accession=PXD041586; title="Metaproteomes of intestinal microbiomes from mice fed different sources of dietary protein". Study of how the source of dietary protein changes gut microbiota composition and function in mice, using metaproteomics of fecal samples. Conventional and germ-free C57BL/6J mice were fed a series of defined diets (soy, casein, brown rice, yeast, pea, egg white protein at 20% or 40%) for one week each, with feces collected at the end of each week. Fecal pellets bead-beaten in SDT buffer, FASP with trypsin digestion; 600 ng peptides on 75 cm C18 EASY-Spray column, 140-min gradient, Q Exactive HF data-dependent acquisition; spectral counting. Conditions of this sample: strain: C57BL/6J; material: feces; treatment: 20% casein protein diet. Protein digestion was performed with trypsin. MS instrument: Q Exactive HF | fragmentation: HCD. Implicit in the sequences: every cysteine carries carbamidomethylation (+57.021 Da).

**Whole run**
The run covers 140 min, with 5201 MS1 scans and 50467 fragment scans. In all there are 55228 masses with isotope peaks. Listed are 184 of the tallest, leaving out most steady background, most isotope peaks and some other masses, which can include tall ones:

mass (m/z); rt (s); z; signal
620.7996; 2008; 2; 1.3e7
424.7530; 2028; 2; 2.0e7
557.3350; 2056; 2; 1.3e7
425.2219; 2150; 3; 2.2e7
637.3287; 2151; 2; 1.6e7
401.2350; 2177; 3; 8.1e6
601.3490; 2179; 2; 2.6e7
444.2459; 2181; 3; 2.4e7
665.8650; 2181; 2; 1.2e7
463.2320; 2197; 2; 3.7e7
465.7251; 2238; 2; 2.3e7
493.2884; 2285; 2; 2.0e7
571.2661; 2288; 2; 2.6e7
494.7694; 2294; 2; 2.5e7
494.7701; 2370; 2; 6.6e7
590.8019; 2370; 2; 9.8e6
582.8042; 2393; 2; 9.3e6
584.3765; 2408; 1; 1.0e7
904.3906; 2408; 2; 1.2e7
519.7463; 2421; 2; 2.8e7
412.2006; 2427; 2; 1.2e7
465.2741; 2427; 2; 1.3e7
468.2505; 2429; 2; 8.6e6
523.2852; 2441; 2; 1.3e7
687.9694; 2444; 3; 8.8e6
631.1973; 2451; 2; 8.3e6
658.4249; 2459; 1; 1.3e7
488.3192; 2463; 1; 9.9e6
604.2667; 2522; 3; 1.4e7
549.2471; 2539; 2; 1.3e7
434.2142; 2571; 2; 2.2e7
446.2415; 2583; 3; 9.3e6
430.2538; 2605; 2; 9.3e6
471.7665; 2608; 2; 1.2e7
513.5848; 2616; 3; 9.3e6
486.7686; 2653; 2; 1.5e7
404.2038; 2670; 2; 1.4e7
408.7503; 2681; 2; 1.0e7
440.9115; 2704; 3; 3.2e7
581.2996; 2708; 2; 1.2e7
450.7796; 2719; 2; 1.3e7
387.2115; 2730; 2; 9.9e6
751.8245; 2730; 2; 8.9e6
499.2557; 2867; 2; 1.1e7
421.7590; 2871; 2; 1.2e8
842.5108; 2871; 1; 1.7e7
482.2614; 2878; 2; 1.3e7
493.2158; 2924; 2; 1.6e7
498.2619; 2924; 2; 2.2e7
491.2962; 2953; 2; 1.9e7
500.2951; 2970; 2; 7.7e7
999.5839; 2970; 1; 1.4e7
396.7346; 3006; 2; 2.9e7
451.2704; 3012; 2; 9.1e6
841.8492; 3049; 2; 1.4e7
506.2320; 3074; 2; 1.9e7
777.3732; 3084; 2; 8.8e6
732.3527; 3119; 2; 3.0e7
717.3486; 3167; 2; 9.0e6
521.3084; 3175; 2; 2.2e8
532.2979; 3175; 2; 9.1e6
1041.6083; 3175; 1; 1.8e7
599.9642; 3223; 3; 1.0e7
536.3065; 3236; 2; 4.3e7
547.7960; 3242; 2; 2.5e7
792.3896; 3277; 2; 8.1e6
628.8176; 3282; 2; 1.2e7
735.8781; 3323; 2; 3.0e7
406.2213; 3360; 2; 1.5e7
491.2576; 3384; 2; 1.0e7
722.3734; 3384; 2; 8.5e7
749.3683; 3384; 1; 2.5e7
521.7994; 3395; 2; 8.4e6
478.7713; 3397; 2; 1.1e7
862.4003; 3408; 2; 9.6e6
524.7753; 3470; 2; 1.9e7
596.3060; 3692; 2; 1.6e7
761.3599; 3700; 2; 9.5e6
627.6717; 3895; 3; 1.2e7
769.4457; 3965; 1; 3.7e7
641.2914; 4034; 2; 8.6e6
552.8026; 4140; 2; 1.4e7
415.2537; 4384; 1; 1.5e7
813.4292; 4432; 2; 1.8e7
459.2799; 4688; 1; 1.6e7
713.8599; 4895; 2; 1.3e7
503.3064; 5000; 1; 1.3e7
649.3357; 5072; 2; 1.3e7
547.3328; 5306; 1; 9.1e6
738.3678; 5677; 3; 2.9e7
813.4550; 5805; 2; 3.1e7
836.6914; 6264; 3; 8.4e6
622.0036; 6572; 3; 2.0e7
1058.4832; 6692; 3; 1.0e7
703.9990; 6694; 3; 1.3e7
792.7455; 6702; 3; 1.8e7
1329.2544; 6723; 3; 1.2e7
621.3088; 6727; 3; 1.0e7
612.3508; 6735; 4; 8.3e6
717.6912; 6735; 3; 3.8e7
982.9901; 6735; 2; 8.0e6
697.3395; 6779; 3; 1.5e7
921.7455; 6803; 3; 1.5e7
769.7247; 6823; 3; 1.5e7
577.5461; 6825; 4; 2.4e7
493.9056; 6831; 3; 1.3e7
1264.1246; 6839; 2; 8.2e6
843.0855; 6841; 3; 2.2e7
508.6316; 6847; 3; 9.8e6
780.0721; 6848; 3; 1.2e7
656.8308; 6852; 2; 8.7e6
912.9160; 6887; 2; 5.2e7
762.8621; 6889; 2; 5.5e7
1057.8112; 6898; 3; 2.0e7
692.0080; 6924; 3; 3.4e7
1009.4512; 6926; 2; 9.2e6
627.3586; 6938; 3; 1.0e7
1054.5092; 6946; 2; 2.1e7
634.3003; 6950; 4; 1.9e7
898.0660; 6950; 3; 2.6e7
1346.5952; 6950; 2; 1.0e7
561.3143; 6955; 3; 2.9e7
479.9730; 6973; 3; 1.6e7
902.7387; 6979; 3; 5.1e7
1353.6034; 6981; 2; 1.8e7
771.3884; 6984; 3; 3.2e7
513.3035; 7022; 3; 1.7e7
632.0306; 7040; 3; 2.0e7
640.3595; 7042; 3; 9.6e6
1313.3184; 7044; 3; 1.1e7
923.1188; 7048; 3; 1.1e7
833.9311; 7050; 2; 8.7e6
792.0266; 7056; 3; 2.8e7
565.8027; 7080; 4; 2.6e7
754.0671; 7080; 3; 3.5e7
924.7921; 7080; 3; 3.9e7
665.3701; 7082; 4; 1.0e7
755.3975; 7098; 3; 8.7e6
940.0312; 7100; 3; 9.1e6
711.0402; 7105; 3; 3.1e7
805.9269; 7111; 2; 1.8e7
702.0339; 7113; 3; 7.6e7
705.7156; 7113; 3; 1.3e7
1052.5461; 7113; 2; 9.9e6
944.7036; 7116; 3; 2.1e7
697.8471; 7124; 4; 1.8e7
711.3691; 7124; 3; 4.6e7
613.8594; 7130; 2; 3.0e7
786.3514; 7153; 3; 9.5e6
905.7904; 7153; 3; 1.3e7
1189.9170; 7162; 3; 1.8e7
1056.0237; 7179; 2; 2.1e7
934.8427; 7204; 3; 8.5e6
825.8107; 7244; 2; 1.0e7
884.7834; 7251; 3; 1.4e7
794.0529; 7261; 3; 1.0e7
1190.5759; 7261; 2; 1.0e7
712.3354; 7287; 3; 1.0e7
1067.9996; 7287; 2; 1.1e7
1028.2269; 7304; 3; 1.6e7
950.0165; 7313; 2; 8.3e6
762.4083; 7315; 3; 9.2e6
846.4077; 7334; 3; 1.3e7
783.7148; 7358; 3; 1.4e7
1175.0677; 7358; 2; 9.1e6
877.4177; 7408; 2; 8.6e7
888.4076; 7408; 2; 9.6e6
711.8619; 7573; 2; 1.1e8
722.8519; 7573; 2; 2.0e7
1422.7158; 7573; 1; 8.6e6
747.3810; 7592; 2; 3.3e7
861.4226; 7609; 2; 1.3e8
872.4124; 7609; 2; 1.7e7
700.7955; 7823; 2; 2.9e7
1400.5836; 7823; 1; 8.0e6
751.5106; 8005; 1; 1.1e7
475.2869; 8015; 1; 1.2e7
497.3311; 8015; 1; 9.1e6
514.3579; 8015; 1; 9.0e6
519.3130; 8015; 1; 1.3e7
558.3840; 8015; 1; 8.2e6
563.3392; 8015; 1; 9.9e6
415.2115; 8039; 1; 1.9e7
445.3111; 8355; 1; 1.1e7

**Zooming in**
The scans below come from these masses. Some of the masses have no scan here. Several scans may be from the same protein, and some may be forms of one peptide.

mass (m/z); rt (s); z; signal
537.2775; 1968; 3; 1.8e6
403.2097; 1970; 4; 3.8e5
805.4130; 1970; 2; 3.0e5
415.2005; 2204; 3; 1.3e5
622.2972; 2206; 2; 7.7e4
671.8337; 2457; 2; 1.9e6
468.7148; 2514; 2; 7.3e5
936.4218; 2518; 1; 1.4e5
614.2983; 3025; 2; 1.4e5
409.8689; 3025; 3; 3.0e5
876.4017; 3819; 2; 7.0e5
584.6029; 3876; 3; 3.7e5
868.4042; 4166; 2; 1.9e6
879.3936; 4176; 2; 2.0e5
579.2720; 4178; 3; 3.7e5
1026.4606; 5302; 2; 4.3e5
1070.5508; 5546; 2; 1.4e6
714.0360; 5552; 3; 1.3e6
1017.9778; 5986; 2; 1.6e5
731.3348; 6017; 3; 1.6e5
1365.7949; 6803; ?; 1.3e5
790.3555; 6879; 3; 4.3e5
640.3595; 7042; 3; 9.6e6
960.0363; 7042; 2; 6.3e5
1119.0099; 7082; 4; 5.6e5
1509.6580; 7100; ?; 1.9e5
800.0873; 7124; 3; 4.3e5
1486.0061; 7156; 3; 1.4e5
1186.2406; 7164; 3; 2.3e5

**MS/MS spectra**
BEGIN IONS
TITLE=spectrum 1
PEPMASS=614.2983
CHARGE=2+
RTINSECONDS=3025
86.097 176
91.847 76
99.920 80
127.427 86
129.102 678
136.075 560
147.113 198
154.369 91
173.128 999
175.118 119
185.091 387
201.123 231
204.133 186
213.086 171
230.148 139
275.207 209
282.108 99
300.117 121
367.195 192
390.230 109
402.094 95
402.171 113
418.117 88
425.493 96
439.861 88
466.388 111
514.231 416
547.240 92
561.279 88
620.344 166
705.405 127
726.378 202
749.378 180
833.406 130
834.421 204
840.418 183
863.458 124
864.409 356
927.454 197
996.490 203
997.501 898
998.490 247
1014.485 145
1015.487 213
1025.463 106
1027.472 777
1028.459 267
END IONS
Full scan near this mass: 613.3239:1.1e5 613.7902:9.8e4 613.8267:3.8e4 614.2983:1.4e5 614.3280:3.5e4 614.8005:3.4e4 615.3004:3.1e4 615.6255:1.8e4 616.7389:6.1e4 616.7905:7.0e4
Peptide call: SLYDEMVDKK - very strong
From: Sucrase-isomaltase, intestinal (Mgam, A0A571BF69, Mus musculus)
Explained peaks:
86.10 → imm. L/I
129.10 → y1-H2O+
136.08 → imm. Y
147.11 → y1+
173.13 → a2+
201.12 → b2+
275.21 → y2+
390.23 → y3+
620.34 → y5+
749.38 → y6+
864.41 → y7+
1027.47 → y8+

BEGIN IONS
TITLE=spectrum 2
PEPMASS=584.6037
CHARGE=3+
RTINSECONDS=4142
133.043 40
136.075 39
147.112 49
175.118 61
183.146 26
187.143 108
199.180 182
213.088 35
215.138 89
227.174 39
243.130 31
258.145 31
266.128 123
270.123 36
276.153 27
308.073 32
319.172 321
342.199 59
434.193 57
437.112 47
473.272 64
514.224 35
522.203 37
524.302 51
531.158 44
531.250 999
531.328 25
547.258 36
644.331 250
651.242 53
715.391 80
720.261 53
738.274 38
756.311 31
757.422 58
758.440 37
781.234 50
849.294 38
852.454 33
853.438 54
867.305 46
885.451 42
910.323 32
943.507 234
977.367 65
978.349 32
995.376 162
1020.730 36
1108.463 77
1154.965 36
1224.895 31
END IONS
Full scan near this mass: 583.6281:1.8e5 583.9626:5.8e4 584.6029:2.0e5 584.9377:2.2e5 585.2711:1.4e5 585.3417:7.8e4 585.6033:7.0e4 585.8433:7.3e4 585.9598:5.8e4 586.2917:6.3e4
Peptide call: TLCM[+15.9949]ESEQILPDGSR - very strong
From: Sucrase-isomaltase, intestinal (Mgam, A0A571BF69, Mus musculus)
Explained peaks:
133.04 → imm. C(cam)
175.12 → y1+
187.14 → a2+
199.18 → internal IL-CO
213.09 → internal PD
215.14 → b2+
227.17 → internal IL
266.13 → y5++
308.07 → internal CM[+15.9949]
319.17 → y3+
434.19 → y4+
437.11 → internal CM[+15.9949]E
514.22 → y5-NH3+
522.20 → b4+
531.25 → y5+
644.33 → y6+
651.24 → b5+
720.26 → b6-H2O+
738.27 → b6+
757.42 → y7+
867.31 → b7+
977.37 → b8-H2O+
978.35 → b8-NH3+
995.38 → b8+
1108.46 → b9+

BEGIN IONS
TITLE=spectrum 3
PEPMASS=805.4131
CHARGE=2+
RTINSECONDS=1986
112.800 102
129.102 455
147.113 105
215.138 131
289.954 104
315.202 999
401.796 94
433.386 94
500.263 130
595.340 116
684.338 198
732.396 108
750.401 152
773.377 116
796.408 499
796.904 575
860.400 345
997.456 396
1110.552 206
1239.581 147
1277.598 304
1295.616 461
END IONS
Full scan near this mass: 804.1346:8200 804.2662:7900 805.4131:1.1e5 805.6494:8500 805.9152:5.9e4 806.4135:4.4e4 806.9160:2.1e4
Peptide call: EIKELHSNTQDPAK - very strong
From: Sucrase-isomaltase, intestinal (Mgam, A0A571BF69, Mus musculus)
Explained peaks:
129.10 → y1-H2O+
147.11 → y1+
215.14 → a2+
315.20 → y3+
500.26 → b4+
595.34 → b5-H2O+
684.34 → y12++
732.40 → b6-H2O+
750.40 → b6+
773.38 → y7+
796.41 → p-H2O++
796.90 → p-NH3++
860.40 → y8+
997.46 → y9+
1110.55 → y10+
1239.58 → y11+
1277.60 → b11-H2O+
1295.62 → b11+

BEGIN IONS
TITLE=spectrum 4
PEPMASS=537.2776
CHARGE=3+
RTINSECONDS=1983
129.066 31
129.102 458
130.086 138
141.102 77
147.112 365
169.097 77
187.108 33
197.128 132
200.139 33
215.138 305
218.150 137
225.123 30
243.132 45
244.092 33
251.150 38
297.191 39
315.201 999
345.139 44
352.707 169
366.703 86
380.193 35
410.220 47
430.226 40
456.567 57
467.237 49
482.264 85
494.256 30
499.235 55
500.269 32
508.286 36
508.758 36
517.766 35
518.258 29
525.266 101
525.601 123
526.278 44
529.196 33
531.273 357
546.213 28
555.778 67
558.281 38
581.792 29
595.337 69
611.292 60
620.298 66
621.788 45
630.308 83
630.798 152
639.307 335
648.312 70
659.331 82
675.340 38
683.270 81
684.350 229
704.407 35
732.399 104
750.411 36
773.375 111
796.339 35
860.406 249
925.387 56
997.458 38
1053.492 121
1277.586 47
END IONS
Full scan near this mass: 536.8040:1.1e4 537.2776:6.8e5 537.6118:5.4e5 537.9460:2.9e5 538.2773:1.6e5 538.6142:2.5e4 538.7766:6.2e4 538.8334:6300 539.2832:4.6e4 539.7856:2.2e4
Same neutral mass as scan 3, at another charge and at about the same time. Shared peaks include that scan's b4+, b6+, y1+, y3+, y7+, y8+, y9+ and y12++.
Peptide call: EIKELHSNTQDPAK - very strong
From: Sucrase-isomaltase, intestinal (Mgam, A0A571BF69, Mus musculus)
Explained peaks:
129.10 → y1-H2O+
130.09 → y1-NH3+
141.10 → internal PA-CO
147.11 → y1+
169.10 → internal PA
200.14 → y2-H2O+
215.14 → a2+
218.15 → y2+
225.12 → b2-H2O+
243.13 → b2+
244.09 → internal QD
251.15 → internal LH
297.19 → y3-H2O+
315.20 → y3+
345.14 → internal TQD
366.70 → b6-H2O++
380.19 → internal ELH
410.22 → b7-H2O++
430.23 → y4+
456.57 → y12+++
467.24 → b8-H2O++
499.24 → y9++
500.27 → b4+
508.29 → internal KELH
517.77 → b9-H2O++
518.26 → b9-NH3++
531.27 → p-H2O+++
555.78 → y10++
558.28 → y5+
581.79 → b10-H2O++
595.34 → b5-H2O+
611.29 → y11-H2O++
620.30 → y11++
639.31 → b11-H2O++
648.31 → b11++
659.33 → y6+
675.34 → y12-H2O++
684.35 → y12++
732.40 → b6-H2O+
750.41 → b6+
773.38 → y7+
860.41 → y8+
997.46 → y9+

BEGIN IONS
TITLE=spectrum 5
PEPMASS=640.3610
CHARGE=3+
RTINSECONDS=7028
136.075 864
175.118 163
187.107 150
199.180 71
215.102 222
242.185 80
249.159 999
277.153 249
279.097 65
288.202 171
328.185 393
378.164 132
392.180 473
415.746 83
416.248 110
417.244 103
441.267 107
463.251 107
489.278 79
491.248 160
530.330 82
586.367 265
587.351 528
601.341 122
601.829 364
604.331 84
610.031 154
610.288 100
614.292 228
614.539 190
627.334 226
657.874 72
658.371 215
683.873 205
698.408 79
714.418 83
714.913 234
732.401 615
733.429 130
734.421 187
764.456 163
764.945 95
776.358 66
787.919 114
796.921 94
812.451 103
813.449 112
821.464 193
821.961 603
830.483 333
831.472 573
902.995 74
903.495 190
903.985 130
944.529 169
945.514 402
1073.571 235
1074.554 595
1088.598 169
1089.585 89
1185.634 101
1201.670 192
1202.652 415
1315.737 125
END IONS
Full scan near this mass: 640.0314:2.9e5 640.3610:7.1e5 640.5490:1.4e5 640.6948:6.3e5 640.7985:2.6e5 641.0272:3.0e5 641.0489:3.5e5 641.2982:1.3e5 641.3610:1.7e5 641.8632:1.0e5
Peptide call: LYDVLIKENPFGIEIR - very strong
From: Sucrase-isomaltase, intestinal (Mgam, A0A571BF69, Mus musculus)
Explained peaks:
136.08 → imm. Y
175.12 → y1+
187.11 → internal DV-CO
215.10 → internal DV
242.19 → internal IK
249.16 → a2+
277.15 → b2+
279.10 → internal YD
288.20 → y2+
328.19 → internal DVL
378.16 → internal YDV
392.18 → b3+
417.24 → y3+
441.27 → internal DVLI
463.25 → a4+
491.25 → b4+
530.33 → y4+
587.35 → y5+
601.83 → y10++
604.33 → b5+
658.37 → y11++
714.91 → y12++
734.42 → y6+
764.46 → y13++
821.96 → y14++
831.47 → y7+
903.50 → y15++
945.51 → y8+
1074.55 → y9+
1088.60 → b9+
1202.65 → y10+
1315.74 → y11+

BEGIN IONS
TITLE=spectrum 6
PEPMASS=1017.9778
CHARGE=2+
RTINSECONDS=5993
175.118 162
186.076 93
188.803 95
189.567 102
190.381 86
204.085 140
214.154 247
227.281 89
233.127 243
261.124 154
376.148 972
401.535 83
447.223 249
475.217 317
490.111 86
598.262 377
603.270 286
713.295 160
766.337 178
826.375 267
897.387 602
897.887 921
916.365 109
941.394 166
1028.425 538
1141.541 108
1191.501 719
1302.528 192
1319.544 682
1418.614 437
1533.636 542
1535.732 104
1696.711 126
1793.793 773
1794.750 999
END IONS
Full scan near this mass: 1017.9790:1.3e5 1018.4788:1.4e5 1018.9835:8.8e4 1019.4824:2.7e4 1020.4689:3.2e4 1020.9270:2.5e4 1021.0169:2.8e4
Peptide call: KIPYDVQYSDIDYMER - very strong
From: Sucrase-isomaltase, intestinal (Mgam, A0A571BF69, Mus musculus)
Explained peaks:
175.12 → y1+
233.13 → internal PY-CO
261.12 → internal PY
376.15 → internal PYD
475.22 → internal PYDV
598.26 → y4+
603.27 → internal PYDVQ
713.30 → y5+
766.34 → internal PYDVQY
826.38 → y6+
897.39 → y14++
897.89 → y14++ iso1
941.39 → y7+
1028.43 → y8+
1191.50 → y9+
1302.53 → y10-NH3+
1319.54 → y10+
1418.61 → y11+
1533.64 → y12+
1696.71 → y13+
1793.79 → y14+

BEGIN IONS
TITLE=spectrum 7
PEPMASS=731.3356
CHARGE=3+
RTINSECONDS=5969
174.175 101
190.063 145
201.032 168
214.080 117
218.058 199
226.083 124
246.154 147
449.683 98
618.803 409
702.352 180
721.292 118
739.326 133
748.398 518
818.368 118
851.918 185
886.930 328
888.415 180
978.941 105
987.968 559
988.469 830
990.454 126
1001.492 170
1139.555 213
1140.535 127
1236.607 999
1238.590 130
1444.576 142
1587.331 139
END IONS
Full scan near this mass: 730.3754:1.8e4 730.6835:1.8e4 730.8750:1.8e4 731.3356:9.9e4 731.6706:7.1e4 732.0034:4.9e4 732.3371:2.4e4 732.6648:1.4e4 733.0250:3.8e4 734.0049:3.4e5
Peptide call: GCSDATLNHPPYMPYLEAR - strong
From: Sucrase-isomaltase, intestinal (Mgam, A0A571BF69, Mus musculus)
Explained peaks:
190.06 → a2+
218.06 → b2+
246.15 → y2+
618.80 → y10++
748.40 → y6+
886.93 → y15++
987.97 → y17++
988.47 → y17++ iso1
1139.56 → y9+
1236.61 → y10+
1444.58 → b13+

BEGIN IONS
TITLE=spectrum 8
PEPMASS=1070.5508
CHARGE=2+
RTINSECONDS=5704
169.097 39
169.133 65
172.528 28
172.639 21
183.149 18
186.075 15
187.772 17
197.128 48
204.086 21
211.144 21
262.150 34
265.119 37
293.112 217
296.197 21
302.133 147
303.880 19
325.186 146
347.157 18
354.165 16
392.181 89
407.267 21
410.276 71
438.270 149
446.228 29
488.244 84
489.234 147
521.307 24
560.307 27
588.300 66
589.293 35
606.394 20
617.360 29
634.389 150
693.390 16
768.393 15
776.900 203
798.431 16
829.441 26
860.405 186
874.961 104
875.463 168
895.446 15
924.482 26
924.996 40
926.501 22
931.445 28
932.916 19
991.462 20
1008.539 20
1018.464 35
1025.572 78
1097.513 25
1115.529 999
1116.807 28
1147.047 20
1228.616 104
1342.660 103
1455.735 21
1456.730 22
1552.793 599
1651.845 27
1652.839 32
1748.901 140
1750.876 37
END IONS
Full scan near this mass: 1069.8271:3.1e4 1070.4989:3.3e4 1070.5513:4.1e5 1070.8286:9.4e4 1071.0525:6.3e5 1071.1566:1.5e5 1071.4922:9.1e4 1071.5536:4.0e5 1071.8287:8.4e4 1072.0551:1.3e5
Peptide call: YEVPVPLNIPSAPSSTPESR - very strong
From: Sucrase-isomaltase, intestinal (Mgam, A0A571BF69, Mus musculus)
Explained peaks:
169.10 → internal AP
169.13 → internal VP-CO
183.15 → internal PL-CO
197.13 → internal VP
211.14 → internal PL
262.15 → y2+
265.12 → a2+
293.11 → b2+
296.20 → internal VPV
325.19 → internal PLN
392.18 → b3+
407.27 → internal PVPL
438.27 → internal PLNI
488.24 → y4+
489.23 → b4+
521.31 → internal PVPLN
560.31 → a5+
588.30 → b5+
589.29 → y5+
634.39 → internal PVPLNI
768.39 → y15-NH3++
776.90 → y15++
798.43 → b7+
860.41 → y8+
874.96 → y17++
875.46 → y17++ iso1
895.45 → b8-NH3+
924.48 → y18++
931.45 → y9+
1008.54 → b9-NH3+
1018.46 → y10+
1025.57 → b9+
1097.51 → y11-H2O+
1115.53 → y11+
1228.62 → y12+
1342.66 → y13+
1455.74 → y14+
1456.73 → y14+ iso1
1552.79 → y15+
1651.85 → y16+
1652.84 → b16+
1748.90 → y17+

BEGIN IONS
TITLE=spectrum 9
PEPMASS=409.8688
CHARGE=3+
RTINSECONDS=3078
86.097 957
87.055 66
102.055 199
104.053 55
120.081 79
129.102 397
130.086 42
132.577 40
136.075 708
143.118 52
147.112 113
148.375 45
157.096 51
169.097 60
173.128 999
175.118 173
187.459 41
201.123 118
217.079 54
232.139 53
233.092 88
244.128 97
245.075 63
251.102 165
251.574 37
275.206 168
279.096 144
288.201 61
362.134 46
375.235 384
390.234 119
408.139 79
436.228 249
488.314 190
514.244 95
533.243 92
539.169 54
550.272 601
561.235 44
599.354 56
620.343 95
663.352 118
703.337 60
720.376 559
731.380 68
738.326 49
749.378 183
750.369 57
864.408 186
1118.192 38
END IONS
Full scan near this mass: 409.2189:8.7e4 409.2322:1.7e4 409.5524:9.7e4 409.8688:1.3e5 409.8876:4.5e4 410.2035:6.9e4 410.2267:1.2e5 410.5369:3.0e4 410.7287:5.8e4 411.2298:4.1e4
The same neutral mass as scan 1, at another charge. Recurring here: scan 1's b2+, y1+, y2+, y3+, y5+, y6+ and y7+.
Peptide call: SLYDEMVDKK - very strong
From: Sucrase-isomaltase, intestinal (Mgam, A0A571BF69, Mus musculus)
Explained peaks:
86.10 → imm. L/I
102.06 → imm. E
104.05 → imm. M
129.10 → y1-H2O+
130.09 → y1-NH3+
136.08 → imm. Y
147.11 → y1+
173.13 → a2+
201.12 → b2+
244.13 → internal DK
245.08 → internal DE
251.10 → internal YD-CO
275.21 → y2+
279.10 → internal YD
390.23 → y3+
408.14 → internal YDE
514.24 → y8++
620.34 → y5+
731.38 → y6-H2O+
749.38 → y6+
864.41 → y7+

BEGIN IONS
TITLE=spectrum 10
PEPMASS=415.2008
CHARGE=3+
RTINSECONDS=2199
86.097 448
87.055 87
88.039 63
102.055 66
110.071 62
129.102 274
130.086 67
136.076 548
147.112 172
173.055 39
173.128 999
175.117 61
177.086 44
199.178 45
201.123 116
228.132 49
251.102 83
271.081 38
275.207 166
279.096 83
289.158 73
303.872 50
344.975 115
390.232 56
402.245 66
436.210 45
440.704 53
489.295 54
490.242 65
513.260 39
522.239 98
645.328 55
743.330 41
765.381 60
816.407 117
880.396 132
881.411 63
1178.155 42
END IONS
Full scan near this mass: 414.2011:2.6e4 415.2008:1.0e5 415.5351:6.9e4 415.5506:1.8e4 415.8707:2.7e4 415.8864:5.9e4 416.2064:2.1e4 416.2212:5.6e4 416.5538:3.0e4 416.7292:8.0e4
Relative to scan 9, the neutral mass is about 16.00 Da heavier. Recurring here: scan 9's b2+, y1+, y2+ and y3+. Shifted by that mass, divided by the ion's charge: scan 9's y6+ to 765.38, y7+ to 880.40, y8++ to 522.24.
Peptide call: SLYDEM[+15.9949]VDKK - very strong
From: Sucrase-isomaltase, intestinal (Mgam, A0A571BF69, Mus musculus)
Explained peaks:
86.10 → imm. L/I
88.04 → imm. D
102.06 → imm. E
129.10 → y1-H2O+
130.09 → y1-NH3+
136.08 → imm. Y
147.11 → y1+
173.13 → a2+
201.12 → b2+
251.10 → internal YD-CO
275.21 → y2+
279.10 → internal YD
390.23 → y3+
440.70 → y7++
489.30 → y4+
490.24 → y8-CH4SO++
522.24 → y8++
765.38 → y6+
816.41 → y7-CH4SO+
880.40 → y7+

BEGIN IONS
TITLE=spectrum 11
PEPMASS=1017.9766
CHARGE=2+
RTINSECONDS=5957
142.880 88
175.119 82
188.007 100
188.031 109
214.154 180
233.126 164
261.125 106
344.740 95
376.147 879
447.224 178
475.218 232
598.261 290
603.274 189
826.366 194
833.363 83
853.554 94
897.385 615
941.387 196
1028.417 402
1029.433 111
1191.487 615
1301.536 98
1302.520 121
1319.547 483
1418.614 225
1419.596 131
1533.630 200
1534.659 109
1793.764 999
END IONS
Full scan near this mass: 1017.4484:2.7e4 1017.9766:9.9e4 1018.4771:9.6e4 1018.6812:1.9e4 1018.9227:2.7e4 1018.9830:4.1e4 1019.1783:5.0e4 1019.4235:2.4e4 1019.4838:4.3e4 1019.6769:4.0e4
The same precursor as scan 6. The peaks in common include scan 6's y7+, y8+, y9+, y10+, y11+, y12+, y14+ and y14++.
Peptide call: KIPYDVQYSDIDYMER - very strong
From: Sucrase-isomaltase, intestinal (Mgam, A0A571BF69, Mus musculus)
Explained peaks:
175.12 → y1+
376.15 → internal PYD
475.22 → internal PYDV
598.26 → y4+
603.27 → internal PYDVQ
826.37 → y6+
897.39 → y14++
941.39 → y7+
1028.42 → y8+
1191.49 → y9+
1301.54 → y10-H2O+
1302.52 → y10-NH3+
1319.55 → y10+
1418.61 → y11+
1533.63 → y12+
1793.76 → y14+

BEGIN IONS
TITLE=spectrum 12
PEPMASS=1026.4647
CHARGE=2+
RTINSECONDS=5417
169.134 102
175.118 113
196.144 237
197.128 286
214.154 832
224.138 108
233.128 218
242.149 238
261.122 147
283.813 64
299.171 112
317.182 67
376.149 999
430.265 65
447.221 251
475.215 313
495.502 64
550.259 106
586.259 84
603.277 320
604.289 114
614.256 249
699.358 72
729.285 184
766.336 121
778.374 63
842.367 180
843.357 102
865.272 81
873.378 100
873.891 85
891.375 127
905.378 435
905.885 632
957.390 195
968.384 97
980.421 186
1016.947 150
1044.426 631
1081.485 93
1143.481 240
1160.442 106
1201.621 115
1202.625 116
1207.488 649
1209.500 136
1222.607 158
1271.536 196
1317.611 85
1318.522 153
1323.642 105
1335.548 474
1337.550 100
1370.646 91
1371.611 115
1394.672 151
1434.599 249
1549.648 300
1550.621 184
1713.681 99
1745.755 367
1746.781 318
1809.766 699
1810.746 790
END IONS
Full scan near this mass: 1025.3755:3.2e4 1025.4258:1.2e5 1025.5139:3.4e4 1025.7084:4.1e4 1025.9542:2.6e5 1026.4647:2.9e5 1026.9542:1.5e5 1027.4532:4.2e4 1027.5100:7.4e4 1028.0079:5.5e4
Peptide call: QIPYDVQYSDIDYM[+15.9949]ER picked at isotope +1 - moderate
From: Sucrase-isomaltase, intestinal (Mgam, A0A571BF69, Mus musculus), if the peptide is right
Explained peaks:
175.12 → y1+
214.15 → a2+
224.14 → b2-H2O+
233.13 → internal PY-CO
242.15 → b2+
261.12 → internal PY
376.15 → internal PYD
475.22 → internal PYDV
550.26 → y4-CH4SO+
603.28 → internal PYDVQ
614.26 → y4+
729.29 → y5+
766.34 → internal PYDVQY
778.37 → y6-CH4SO+
842.37 → y6+
873.38 → y14-CH4SO++
905.38 → y14++
905.89 → y14++ iso1
957.39 → y7+
980.42 → y8-CH4SO+
1016.95 → p-H2O++
1044.43 → y8+
1207.49 → y9+
1318.52 → y10-NH3+
1335.55 → y10+
1549.65 → y12+
1745.76 → y14-CH4SO+
1809.77 → y14+

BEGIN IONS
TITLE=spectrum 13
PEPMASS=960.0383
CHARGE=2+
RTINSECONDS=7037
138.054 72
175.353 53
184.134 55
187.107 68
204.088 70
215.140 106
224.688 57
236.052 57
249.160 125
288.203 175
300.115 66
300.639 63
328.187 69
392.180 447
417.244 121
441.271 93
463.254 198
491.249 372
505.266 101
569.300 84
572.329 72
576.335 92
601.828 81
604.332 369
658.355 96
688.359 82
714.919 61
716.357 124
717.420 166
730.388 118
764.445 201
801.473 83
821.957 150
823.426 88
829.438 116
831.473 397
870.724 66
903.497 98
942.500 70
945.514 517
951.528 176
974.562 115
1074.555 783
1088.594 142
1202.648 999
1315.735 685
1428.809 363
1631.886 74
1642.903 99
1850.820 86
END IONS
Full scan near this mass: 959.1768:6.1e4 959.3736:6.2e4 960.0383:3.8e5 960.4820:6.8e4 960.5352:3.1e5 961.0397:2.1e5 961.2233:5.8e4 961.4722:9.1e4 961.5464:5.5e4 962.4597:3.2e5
The same neutral mass as scan 5, in a different charge state and at about the same time. Recurring here: scan 5's y9+, y10+, y10++, y11+, y12++, y13++, y14++ and y15++.
Peptide call: LYDVLIKENPFGIEIR - very strong
From: Sucrase-isomaltase, intestinal (Mgam, A0A571BF69, Mus musculus)
Explained peaks:
249.16 → a2+
288.20 → y2+
328.19 → internal DVL
392.18 → b3+
417.24 → y3+
441.27 → internal DVLI
463.25 → a4+
491.25 → b4+
576.34 → a5+
601.83 → y10++
604.33 → b5+
658.36 → b11-NH3++
714.92 → y12++
717.42 → b6+
764.45 → y13++
821.96 → y14++
831.47 → y7+
903.50 → y15++
945.51 → y8+
951.53 → p-NH3++
974.56 → b8+
1074.56 → y9+
1088.59 → b9+
1202.65 → y10+
1315.74 → y11+
1428.81 → y12+
1642.90 → y14+

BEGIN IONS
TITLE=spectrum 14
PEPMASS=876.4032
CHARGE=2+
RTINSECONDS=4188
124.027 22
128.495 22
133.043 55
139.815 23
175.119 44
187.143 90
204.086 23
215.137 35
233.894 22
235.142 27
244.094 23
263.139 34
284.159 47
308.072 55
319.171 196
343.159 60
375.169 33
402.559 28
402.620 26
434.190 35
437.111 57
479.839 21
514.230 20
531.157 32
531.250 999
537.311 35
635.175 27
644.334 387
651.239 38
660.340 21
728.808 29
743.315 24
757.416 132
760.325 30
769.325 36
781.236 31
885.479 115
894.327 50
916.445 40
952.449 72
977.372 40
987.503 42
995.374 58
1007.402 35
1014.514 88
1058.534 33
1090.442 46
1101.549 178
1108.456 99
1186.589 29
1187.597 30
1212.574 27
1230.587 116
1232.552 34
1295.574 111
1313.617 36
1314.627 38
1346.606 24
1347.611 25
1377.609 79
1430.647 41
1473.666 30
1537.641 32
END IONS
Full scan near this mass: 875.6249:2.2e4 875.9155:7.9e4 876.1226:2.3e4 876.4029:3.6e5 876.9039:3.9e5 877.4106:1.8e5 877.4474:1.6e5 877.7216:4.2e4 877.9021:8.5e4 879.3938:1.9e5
Same neutral mass as scan 2, in a different charge state. The peaks in common include scan 2's b8+, b9+, y1+, y3+, y4+, y5+, y6+ and y7+.
Peptide call: TLCM[+15.9949]ESEQILPDGSR - very strong
From: Sucrase-isomaltase, intestinal (Mgam, A0A571BF69, Mus musculus)
Explained peaks:
133.04 → imm. C(cam)
175.12 → y1+
187.14 → a2+
215.14 → b2+
308.07 → internal CM[+15.9949]
319.17 → y3+
375.17 → b3+
434.19 → y4+
437.11 → internal CM[+15.9949]E
514.23 → y5-NH3+
531.25 → y5+
644.33 → y6+
651.24 → b5+
757.42 → y7+
760.33 → y13-H2O++
769.33 → y13++
885.48 → y8+
977.37 → b8-H2O+
995.37 → b8+
1014.51 → y9+
1090.44 → b9-H2O+
1101.55 → y10+
1108.46 → b9+
1212.57 → y11-H2O+
1230.59 → y11+
1313.62 → y12-CH4SO+
1314.63 → y12-CH4SO+ iso1
1377.61 → y12+
1537.64 → y13+

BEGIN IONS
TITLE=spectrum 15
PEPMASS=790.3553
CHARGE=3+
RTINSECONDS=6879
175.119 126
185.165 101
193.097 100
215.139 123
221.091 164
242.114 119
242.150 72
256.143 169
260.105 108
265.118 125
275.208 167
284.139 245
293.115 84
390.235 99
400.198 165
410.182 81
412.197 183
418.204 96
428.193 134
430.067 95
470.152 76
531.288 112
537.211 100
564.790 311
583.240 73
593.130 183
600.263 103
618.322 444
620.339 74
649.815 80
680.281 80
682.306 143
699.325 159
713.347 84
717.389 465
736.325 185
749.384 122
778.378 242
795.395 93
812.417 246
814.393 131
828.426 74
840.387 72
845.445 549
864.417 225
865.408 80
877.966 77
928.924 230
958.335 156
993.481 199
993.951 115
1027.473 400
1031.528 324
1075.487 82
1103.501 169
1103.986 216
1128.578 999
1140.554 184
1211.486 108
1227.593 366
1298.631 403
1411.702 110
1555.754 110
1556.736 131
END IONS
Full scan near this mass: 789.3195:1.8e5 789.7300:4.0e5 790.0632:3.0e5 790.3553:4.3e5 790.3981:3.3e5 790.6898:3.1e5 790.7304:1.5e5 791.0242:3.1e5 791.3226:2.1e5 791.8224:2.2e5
Against scan 9, this peptide measures about 1141.46 Da heavier. The peaks in common include scan 9's y2+, y3+, y5+, y6+ and y7+.
Peptide call: YGYENDSEIASLYDEMVDKK - very strong
From: Sucrase-isomaltase, intestinal (Mgam, A0A571BF69, Mus musculus)
Explained peaks:
193.10 → a2+
221.09 → b2+
275.21 → y2+
390.24 → y3+
620.34 → y5+
649.82 → y11++
749.38 → y6+
814.39 → y14++
864.42 → y7+
928.92 → y16++
958.34 → b8+
1027.47 → y8+
1103.50 → y19++
1140.55 → y9+
1211.49 → b11-H2O+
1227.59 → y10+
1298.63 → y11+
1411.70 → y12+
Probable second peptide in the scan: IVNGEDAIPGSWPWQVSLQDR, 3+, precursor 789.73. Ions: y1+ 175.12, y3+ 418.20, y4+ 531.29, y5+ 618.32, b7+ 699.33, y6+ 717.39, b8+ 812.42, y7+ 845.45, y8+ 1031.53, y9+ 1128.58, y13+ 1555.75

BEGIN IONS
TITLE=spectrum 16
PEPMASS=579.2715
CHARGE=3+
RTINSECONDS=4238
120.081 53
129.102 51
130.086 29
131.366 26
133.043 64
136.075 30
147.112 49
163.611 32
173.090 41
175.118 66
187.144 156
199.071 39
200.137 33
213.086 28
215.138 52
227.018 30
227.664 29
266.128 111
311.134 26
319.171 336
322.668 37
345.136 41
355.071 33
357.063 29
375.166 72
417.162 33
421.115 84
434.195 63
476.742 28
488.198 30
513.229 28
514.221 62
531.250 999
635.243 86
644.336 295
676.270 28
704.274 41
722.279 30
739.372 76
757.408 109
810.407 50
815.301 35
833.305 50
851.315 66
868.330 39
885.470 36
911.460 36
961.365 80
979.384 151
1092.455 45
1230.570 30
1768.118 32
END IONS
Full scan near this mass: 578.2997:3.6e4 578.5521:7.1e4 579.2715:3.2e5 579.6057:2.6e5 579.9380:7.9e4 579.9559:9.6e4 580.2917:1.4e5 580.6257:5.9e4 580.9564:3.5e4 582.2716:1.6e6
Relative to scan 2, this peptide measures about 16.00 Da lighter. Shared peaks include that scan's b2+, y1+, y3+, y4+, y5+, y5++, y6+ and y7+. Moved by the same mass: scan 2's b5+ to 635.24, b6+ to 722.28, b7+ to 851.32, b8+ to 979.38, b9+ to 1092.46.
Peptide call: TLCMESEQILPDGSR - very strong
From: Sucrase-isomaltase, intestinal (Mgam, A0A571BF69, Mus musculus)
Explained peaks:
133.04 → imm. C(cam)
175.12 → y1+
187.14 → a2+
213.09 → internal PD
215.14 → b2+
266.13 → y5++
319.17 → y3+
322.67 → y6++
345.14 → internal SEQ
375.17 → b3+
417.16 → y4-NH3+
421.12 → internal CME
434.20 → y4+
488.20 → b4-H2O+
513.23 → y5-H2O+
514.22 → y5-NH3+
531.25 → y5+
635.24 → b5+
644.34 → y6+
704.27 → b6-H2O+
722.28 → b6+
757.41 → y7+
833.31 → b7-H2O+
851.32 → b7+
885.47 → y8+
961.37 → b8-H2O+
979.38 → b8+
1092.46 → b9+
1230.57 → y11+

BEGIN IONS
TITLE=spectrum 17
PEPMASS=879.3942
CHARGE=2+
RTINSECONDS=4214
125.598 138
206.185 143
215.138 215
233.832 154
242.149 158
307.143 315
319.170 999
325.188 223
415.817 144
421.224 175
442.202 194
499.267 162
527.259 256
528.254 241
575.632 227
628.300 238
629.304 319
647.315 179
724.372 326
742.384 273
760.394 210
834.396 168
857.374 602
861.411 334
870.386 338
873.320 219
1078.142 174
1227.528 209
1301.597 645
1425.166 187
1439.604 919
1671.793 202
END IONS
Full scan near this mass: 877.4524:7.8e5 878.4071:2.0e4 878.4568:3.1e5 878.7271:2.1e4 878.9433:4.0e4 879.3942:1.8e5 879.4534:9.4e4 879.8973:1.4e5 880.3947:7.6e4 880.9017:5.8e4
Peptide call: unidentified

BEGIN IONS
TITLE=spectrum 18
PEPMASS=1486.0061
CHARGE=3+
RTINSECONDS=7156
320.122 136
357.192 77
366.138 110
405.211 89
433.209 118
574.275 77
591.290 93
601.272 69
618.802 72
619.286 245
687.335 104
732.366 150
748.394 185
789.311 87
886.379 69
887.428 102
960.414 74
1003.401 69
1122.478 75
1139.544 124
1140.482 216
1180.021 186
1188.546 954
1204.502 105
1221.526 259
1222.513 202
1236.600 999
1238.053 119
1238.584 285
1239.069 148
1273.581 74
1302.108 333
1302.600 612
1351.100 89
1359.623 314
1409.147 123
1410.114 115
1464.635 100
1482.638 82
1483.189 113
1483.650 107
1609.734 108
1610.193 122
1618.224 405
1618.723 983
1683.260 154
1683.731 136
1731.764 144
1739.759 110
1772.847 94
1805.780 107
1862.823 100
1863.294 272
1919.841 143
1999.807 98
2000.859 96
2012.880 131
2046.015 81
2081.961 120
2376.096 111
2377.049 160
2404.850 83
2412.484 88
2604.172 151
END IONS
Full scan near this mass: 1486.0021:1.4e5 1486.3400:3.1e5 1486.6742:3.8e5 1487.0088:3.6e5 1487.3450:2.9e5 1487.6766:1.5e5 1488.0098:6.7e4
Compared with scan 7, this peptide measures about 2264.01 Da heavier. Recurring here: scan 7's y6+, y9+, y10+ and y10++.
Peptide call: FDGLWIDMNEPSSFVN[+0.9840]GAVPSGCSDATLNHPPYMPYLEAR - moderate
From: Sucrase-isomaltase, intestinal (Mgam, A0A571BF69, Mus musculus), if the peptide is right
Explained peaks:
320.12 → b3+
357.19 → y3-H2O+
405.21 → a4+
433.21 → b4+
591.29 → a5+
601.27 → b5-H2O+
618.80 → y10++
619.29 → b5+
687.34 → y11++
732.37 → b6+
748.39 → y6+
960.41 → b8-H2O+
1139.54 → y9+
1180.02 → y21-NH3++
1188.55 → y21++
1204.50 → b10-NH3+
1221.53 → b10+
1236.60 → y10+
1238.05 → y22++
1273.58 → y23++
1302.11 → y24++
1302.60 → y24++ iso1
1351.10 → y25-NH3++
1359.62 → y25++
1409.15 → y26++
1609.73 → y30-NH3++
1618.22 → y30++
1618.72 → y30++ iso1
1739.76 → y32++
1772.85 → y15+
1862.82 → y34++
2376.10 → y21+

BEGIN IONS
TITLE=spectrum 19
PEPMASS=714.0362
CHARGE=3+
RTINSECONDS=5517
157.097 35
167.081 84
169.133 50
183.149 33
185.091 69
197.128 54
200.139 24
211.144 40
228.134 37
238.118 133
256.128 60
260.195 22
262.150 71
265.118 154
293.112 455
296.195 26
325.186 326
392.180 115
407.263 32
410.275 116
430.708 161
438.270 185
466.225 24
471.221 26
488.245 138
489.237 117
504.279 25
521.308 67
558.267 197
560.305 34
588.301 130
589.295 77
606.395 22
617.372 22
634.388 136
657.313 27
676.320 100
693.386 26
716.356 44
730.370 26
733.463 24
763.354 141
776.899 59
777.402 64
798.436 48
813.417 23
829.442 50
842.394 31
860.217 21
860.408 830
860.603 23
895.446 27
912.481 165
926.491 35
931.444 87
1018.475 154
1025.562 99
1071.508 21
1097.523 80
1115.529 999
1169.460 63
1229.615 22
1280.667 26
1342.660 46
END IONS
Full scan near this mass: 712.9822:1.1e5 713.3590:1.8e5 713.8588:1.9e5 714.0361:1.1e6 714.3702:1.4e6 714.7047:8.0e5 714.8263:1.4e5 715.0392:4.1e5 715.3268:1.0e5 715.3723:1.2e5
The same neutral mass as scan 8, at another charge, but 3 min earlier. Shared peaks include that scan's y4+, y5+, y8+, y9+, y10+, y11+, y13+ and y15++.
Peptide call: YEVPVPLNIPSAPSSTPESR - very strong
From: Sucrase-isomaltase, intestinal (Mgam, A0A571BF69, Mus musculus)
Explained peaks:
157.10 → internal PS-CO
167.08 → internal PS-H2O
169.13 → internal VP-CO
183.15 → internal PL-CO
185.09 → internal PS
197.13 → internal VP
200.14 → internal LN-CO
211.14 → internal PL
228.13 → internal LN
238.12 → internal PSA-H2O
256.13 → internal PSA
262.15 → y2+
265.12 → a2+
293.11 → b2+
296.20 → internal VPV
325.19 → internal PLN
392.18 → b3+
407.26 → internal PVPL
430.71 → y8++
438.27 → internal PLNI
466.23 → y9++
471.22 → b4-H2O+
488.25 → y4+
489.24 → b4+
521.31 → internal PVPLN
558.27 → y11++
560.31 → a5+
588.30 → b5+
589.30 → y5+
634.39 → internal PVPLNI
676.32 → y6+
763.35 → y7+
776.90 → y15++
777.40 → y15++ iso1
798.44 → b7+
842.39 → y8-H2O+
860.41 → y8+
895.45 → b8-NH3+
912.48 → b8+
931.44 → y9+
1018.48 → y10+
1025.56 → b9+
1097.52 → y11-H2O+
1115.53 → y11+
1342.66 → y13+

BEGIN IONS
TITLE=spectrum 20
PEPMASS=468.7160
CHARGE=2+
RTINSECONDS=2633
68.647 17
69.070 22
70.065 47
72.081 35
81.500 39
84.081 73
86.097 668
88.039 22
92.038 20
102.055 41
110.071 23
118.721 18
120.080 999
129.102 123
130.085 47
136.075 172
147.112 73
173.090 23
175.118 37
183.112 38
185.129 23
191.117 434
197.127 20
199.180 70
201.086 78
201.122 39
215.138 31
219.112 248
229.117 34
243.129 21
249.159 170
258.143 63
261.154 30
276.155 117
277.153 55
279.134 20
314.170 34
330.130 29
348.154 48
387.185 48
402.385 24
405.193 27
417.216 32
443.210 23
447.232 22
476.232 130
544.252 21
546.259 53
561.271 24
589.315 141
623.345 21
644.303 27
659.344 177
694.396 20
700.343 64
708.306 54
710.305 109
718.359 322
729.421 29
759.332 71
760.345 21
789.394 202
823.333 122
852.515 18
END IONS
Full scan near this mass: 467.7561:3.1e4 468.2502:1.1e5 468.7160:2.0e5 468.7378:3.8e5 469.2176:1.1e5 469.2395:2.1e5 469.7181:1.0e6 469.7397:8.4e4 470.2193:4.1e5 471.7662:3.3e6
Peptide call: IDM[+15.9949]NWNK - very strong
From: Sucrase-isomaltase, intestinal (Mgam, A0A571BF69, Mus musculus)
Explained peaks:
84.08 → imm. K-NH3
86.10 → imm. L/I
88.04 → imm. D
129.10 → y1-H2O+
130.09 → y1-NH3+
147.11 → y1+
201.12 → a2+
229.12 → b2+
261.15 → y2+
348.15 → a3+
447.23 → y3+
544.25 → y4-NH3+
561.27 → y4+
708.31 → y5+
759.33 → y6-CH4SO+
823.33 → y6+

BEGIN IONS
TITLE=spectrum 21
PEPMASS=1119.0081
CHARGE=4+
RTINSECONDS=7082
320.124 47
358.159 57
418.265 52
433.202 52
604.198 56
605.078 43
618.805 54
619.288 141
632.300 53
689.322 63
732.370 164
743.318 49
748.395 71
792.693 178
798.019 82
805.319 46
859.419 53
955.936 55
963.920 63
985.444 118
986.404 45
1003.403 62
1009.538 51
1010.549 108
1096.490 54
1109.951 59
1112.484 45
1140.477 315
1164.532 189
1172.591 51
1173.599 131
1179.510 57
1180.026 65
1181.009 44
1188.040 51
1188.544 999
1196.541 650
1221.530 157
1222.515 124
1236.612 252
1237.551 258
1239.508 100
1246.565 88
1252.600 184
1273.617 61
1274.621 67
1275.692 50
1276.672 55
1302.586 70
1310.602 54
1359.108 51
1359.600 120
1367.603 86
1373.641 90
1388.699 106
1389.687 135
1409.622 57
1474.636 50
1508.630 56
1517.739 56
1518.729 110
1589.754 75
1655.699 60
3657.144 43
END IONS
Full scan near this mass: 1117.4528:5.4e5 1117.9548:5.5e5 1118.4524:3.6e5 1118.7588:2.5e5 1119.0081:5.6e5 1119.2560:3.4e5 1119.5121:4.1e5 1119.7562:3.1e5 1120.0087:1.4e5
Peptide call: FDGLWIDM[+15.9949]NEPSSFVN[+0.9840]GAVPSGCSDATLNHPPYMPYLEAR picked at isotope +1 - moderate; FDGLWIDM[+15.9949]NEPSSFVNGAVPSGCSDATLNHPPYMPYLEAR picked at isotope +2 - very weak
From: Sucrase-isomaltase, intestinal (Mgam, A0A571BF69, Mus musculus)
Explained peaks for the first candidate:
320.12 → b3+
433.20 → b4+
604.20 → internal PSGCSD
618.81 → y10++
619.29 → b5+
732.37 → b6+
748.40 → y6+
792.69 → y21+++
1096.49 → y19++
1180.03 → y21-NH3++
1188.54 → y21++
1236.61 → y10+
1273.62 → y23++
1359.60 → y25++
1373.64 → y11+
1508.63 → b13+
1655.70 → b14+

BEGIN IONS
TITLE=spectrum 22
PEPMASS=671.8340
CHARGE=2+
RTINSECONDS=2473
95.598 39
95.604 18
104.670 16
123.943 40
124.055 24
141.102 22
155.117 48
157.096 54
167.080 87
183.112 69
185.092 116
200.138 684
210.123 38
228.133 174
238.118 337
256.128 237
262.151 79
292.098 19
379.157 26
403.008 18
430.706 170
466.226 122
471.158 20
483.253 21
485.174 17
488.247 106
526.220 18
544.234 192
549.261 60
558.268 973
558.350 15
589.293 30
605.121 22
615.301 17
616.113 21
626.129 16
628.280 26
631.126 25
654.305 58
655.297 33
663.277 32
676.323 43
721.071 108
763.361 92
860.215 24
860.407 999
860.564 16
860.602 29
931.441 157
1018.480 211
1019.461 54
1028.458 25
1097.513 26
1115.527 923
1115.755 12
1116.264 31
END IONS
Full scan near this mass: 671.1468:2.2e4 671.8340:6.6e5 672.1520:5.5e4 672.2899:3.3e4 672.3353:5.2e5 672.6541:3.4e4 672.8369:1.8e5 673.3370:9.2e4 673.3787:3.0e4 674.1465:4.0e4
Against scan 19, the neutral mass is about 797.43 Da lighter. Shared peaks include that scan's y7+, y8+, y8++, y9+, y9++, y10+, y11+ and y11++. Shifted by that mass: that scan's b9+ to 228.13 (b2+ here).
Peptide call: NIPSAPSSTPESR - very strong
From: Sucrase-isomaltase, intestinal (Mgam, A0A571BF69, Mus musculus)
Explained peaks:
157.10 → internal PS-CO
167.08 → internal PS-H2O
185.09 → internal PS
200.14 → a2+
210.12 → b2-H2O+
228.13 → b2+
238.12 → internal PSA-H2O
256.13 → internal PSA
262.15 → y2+
430.71 → y8++
466.23 → y9++
483.25 → b5+
488.25 → y4+
549.26 → y11-H2O++
558.27 → y11++
589.29 → y5+
676.32 → y6+
763.36 → y7+
860.41 → y8+
931.44 → y9+
1018.48 → y10+
1097.51 → y11-H2O+
1115.53 → y11+

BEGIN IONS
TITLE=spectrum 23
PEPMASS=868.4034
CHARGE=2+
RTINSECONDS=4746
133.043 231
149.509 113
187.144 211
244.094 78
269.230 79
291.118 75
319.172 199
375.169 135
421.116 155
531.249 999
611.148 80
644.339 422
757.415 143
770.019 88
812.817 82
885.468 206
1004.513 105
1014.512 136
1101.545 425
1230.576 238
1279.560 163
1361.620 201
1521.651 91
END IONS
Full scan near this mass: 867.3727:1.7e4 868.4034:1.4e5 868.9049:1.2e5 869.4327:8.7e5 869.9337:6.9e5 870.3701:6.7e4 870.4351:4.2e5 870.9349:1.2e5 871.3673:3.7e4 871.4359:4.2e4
The same neutral mass as scan 16, in a different charge state, but 8 min later. The peaks in common include that scan's b3+, y3+, y5+, y6+, y7+, y8+ and y11+.
Peptide call: TLCMESEQILPDGSR - very strong
From: Sucrase-isomaltase, intestinal (Mgam, A0A571BF69, Mus musculus)
Explained peaks:
133.04 → imm. C(cam)
187.14 → a2+
319.17 → y3+
375.17 → b3+
421.12 → internal CME
531.25 → y5+
644.34 → y6+
757.42 → y7+
885.47 → y8+
1014.51 → y9+
1101.55 → y10+
1230.58 → y11+
1361.62 → y12+
1521.65 → y13+

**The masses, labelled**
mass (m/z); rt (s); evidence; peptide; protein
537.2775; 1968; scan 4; EIKELHSNTQDPAK; Mgam
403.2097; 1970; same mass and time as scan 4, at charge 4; EIKELHSNTQDPAK; Mgam
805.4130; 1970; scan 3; EIKELHSNTQDPAK; Mgam
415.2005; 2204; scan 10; SLYDEM[+15.9949]VDKK; Mgam
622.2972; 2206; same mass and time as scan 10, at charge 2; SLYDEM[+15.9949]VDKK; Mgam
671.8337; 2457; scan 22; NIPSAPSSTPESR; Mgam
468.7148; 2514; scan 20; IDM[+15.9949]NWNK; Mgam
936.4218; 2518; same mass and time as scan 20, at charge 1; IDM[+15.9949]NWNK; Mgam
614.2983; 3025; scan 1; SLYDEMVDKK; Mgam
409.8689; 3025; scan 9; SLYDEMVDKK; Mgam
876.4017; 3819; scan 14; TLCM[+15.9949]ESEQILPDGSR; Mgam
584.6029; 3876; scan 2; TLCM[+15.9949]ESEQILPDGSR; Mgam
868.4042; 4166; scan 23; TLCMESEQILPDGSR; Mgam
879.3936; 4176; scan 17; no label; -
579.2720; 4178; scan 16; TLCMESEQILPDGSR; Mgam
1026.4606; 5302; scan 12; QIPYDVQYSDIDYM[+15.9949]ER picked at isotope +1 (uncertain); Mgam, if the peptide is right
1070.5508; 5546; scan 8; YEVPVPLNIPSAPSSTPESR; Mgam
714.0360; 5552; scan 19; YEVPVPLNIPSAPSSTPESR; Mgam
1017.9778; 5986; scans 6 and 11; KIPYDVQYSDIDYMER; Mgam
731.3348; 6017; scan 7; GCSDATLNHPPYMPYLEAR; Mgam
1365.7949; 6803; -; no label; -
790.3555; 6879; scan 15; YGYENDSEIASLYDEMVDKK; Mgam
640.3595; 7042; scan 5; LYDVLIKENPFGIEIR; Mgam
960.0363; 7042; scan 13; LYDVLIKENPFGIEIR; Mgam
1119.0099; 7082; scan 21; FDGLWIDM[+15.9949]NEPSSFVN[+0.9840]GAVPSGCSDATLNHPPYMPYLEAR picked at isotope +1 (uncertain); Mgam
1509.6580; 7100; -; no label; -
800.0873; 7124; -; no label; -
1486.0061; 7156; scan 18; FDGLWIDMNEPSSFVN[+0.9840]GAVPSGCSDATLNHPPYMPYLEAR (uncertain); Mgam, if the peptide is right
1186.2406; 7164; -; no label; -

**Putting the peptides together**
- Scans 1, 2, 3, 4, 5, 6, 7, 8, 9, 10, 11, 13, 14, 15, 16, 19, 20, 21, 22 and 23: 11 peptides of Sucrase-isomaltase, intestinal (Mgam, A0A571BF69, Mus musculus). These scans cover residues 2825-2860, 2907-2913, 3014-3048, 3160-3173, 3177-3216 and 3224-3238 of its 3616 residues. Scans 12 and 18 may belong here too.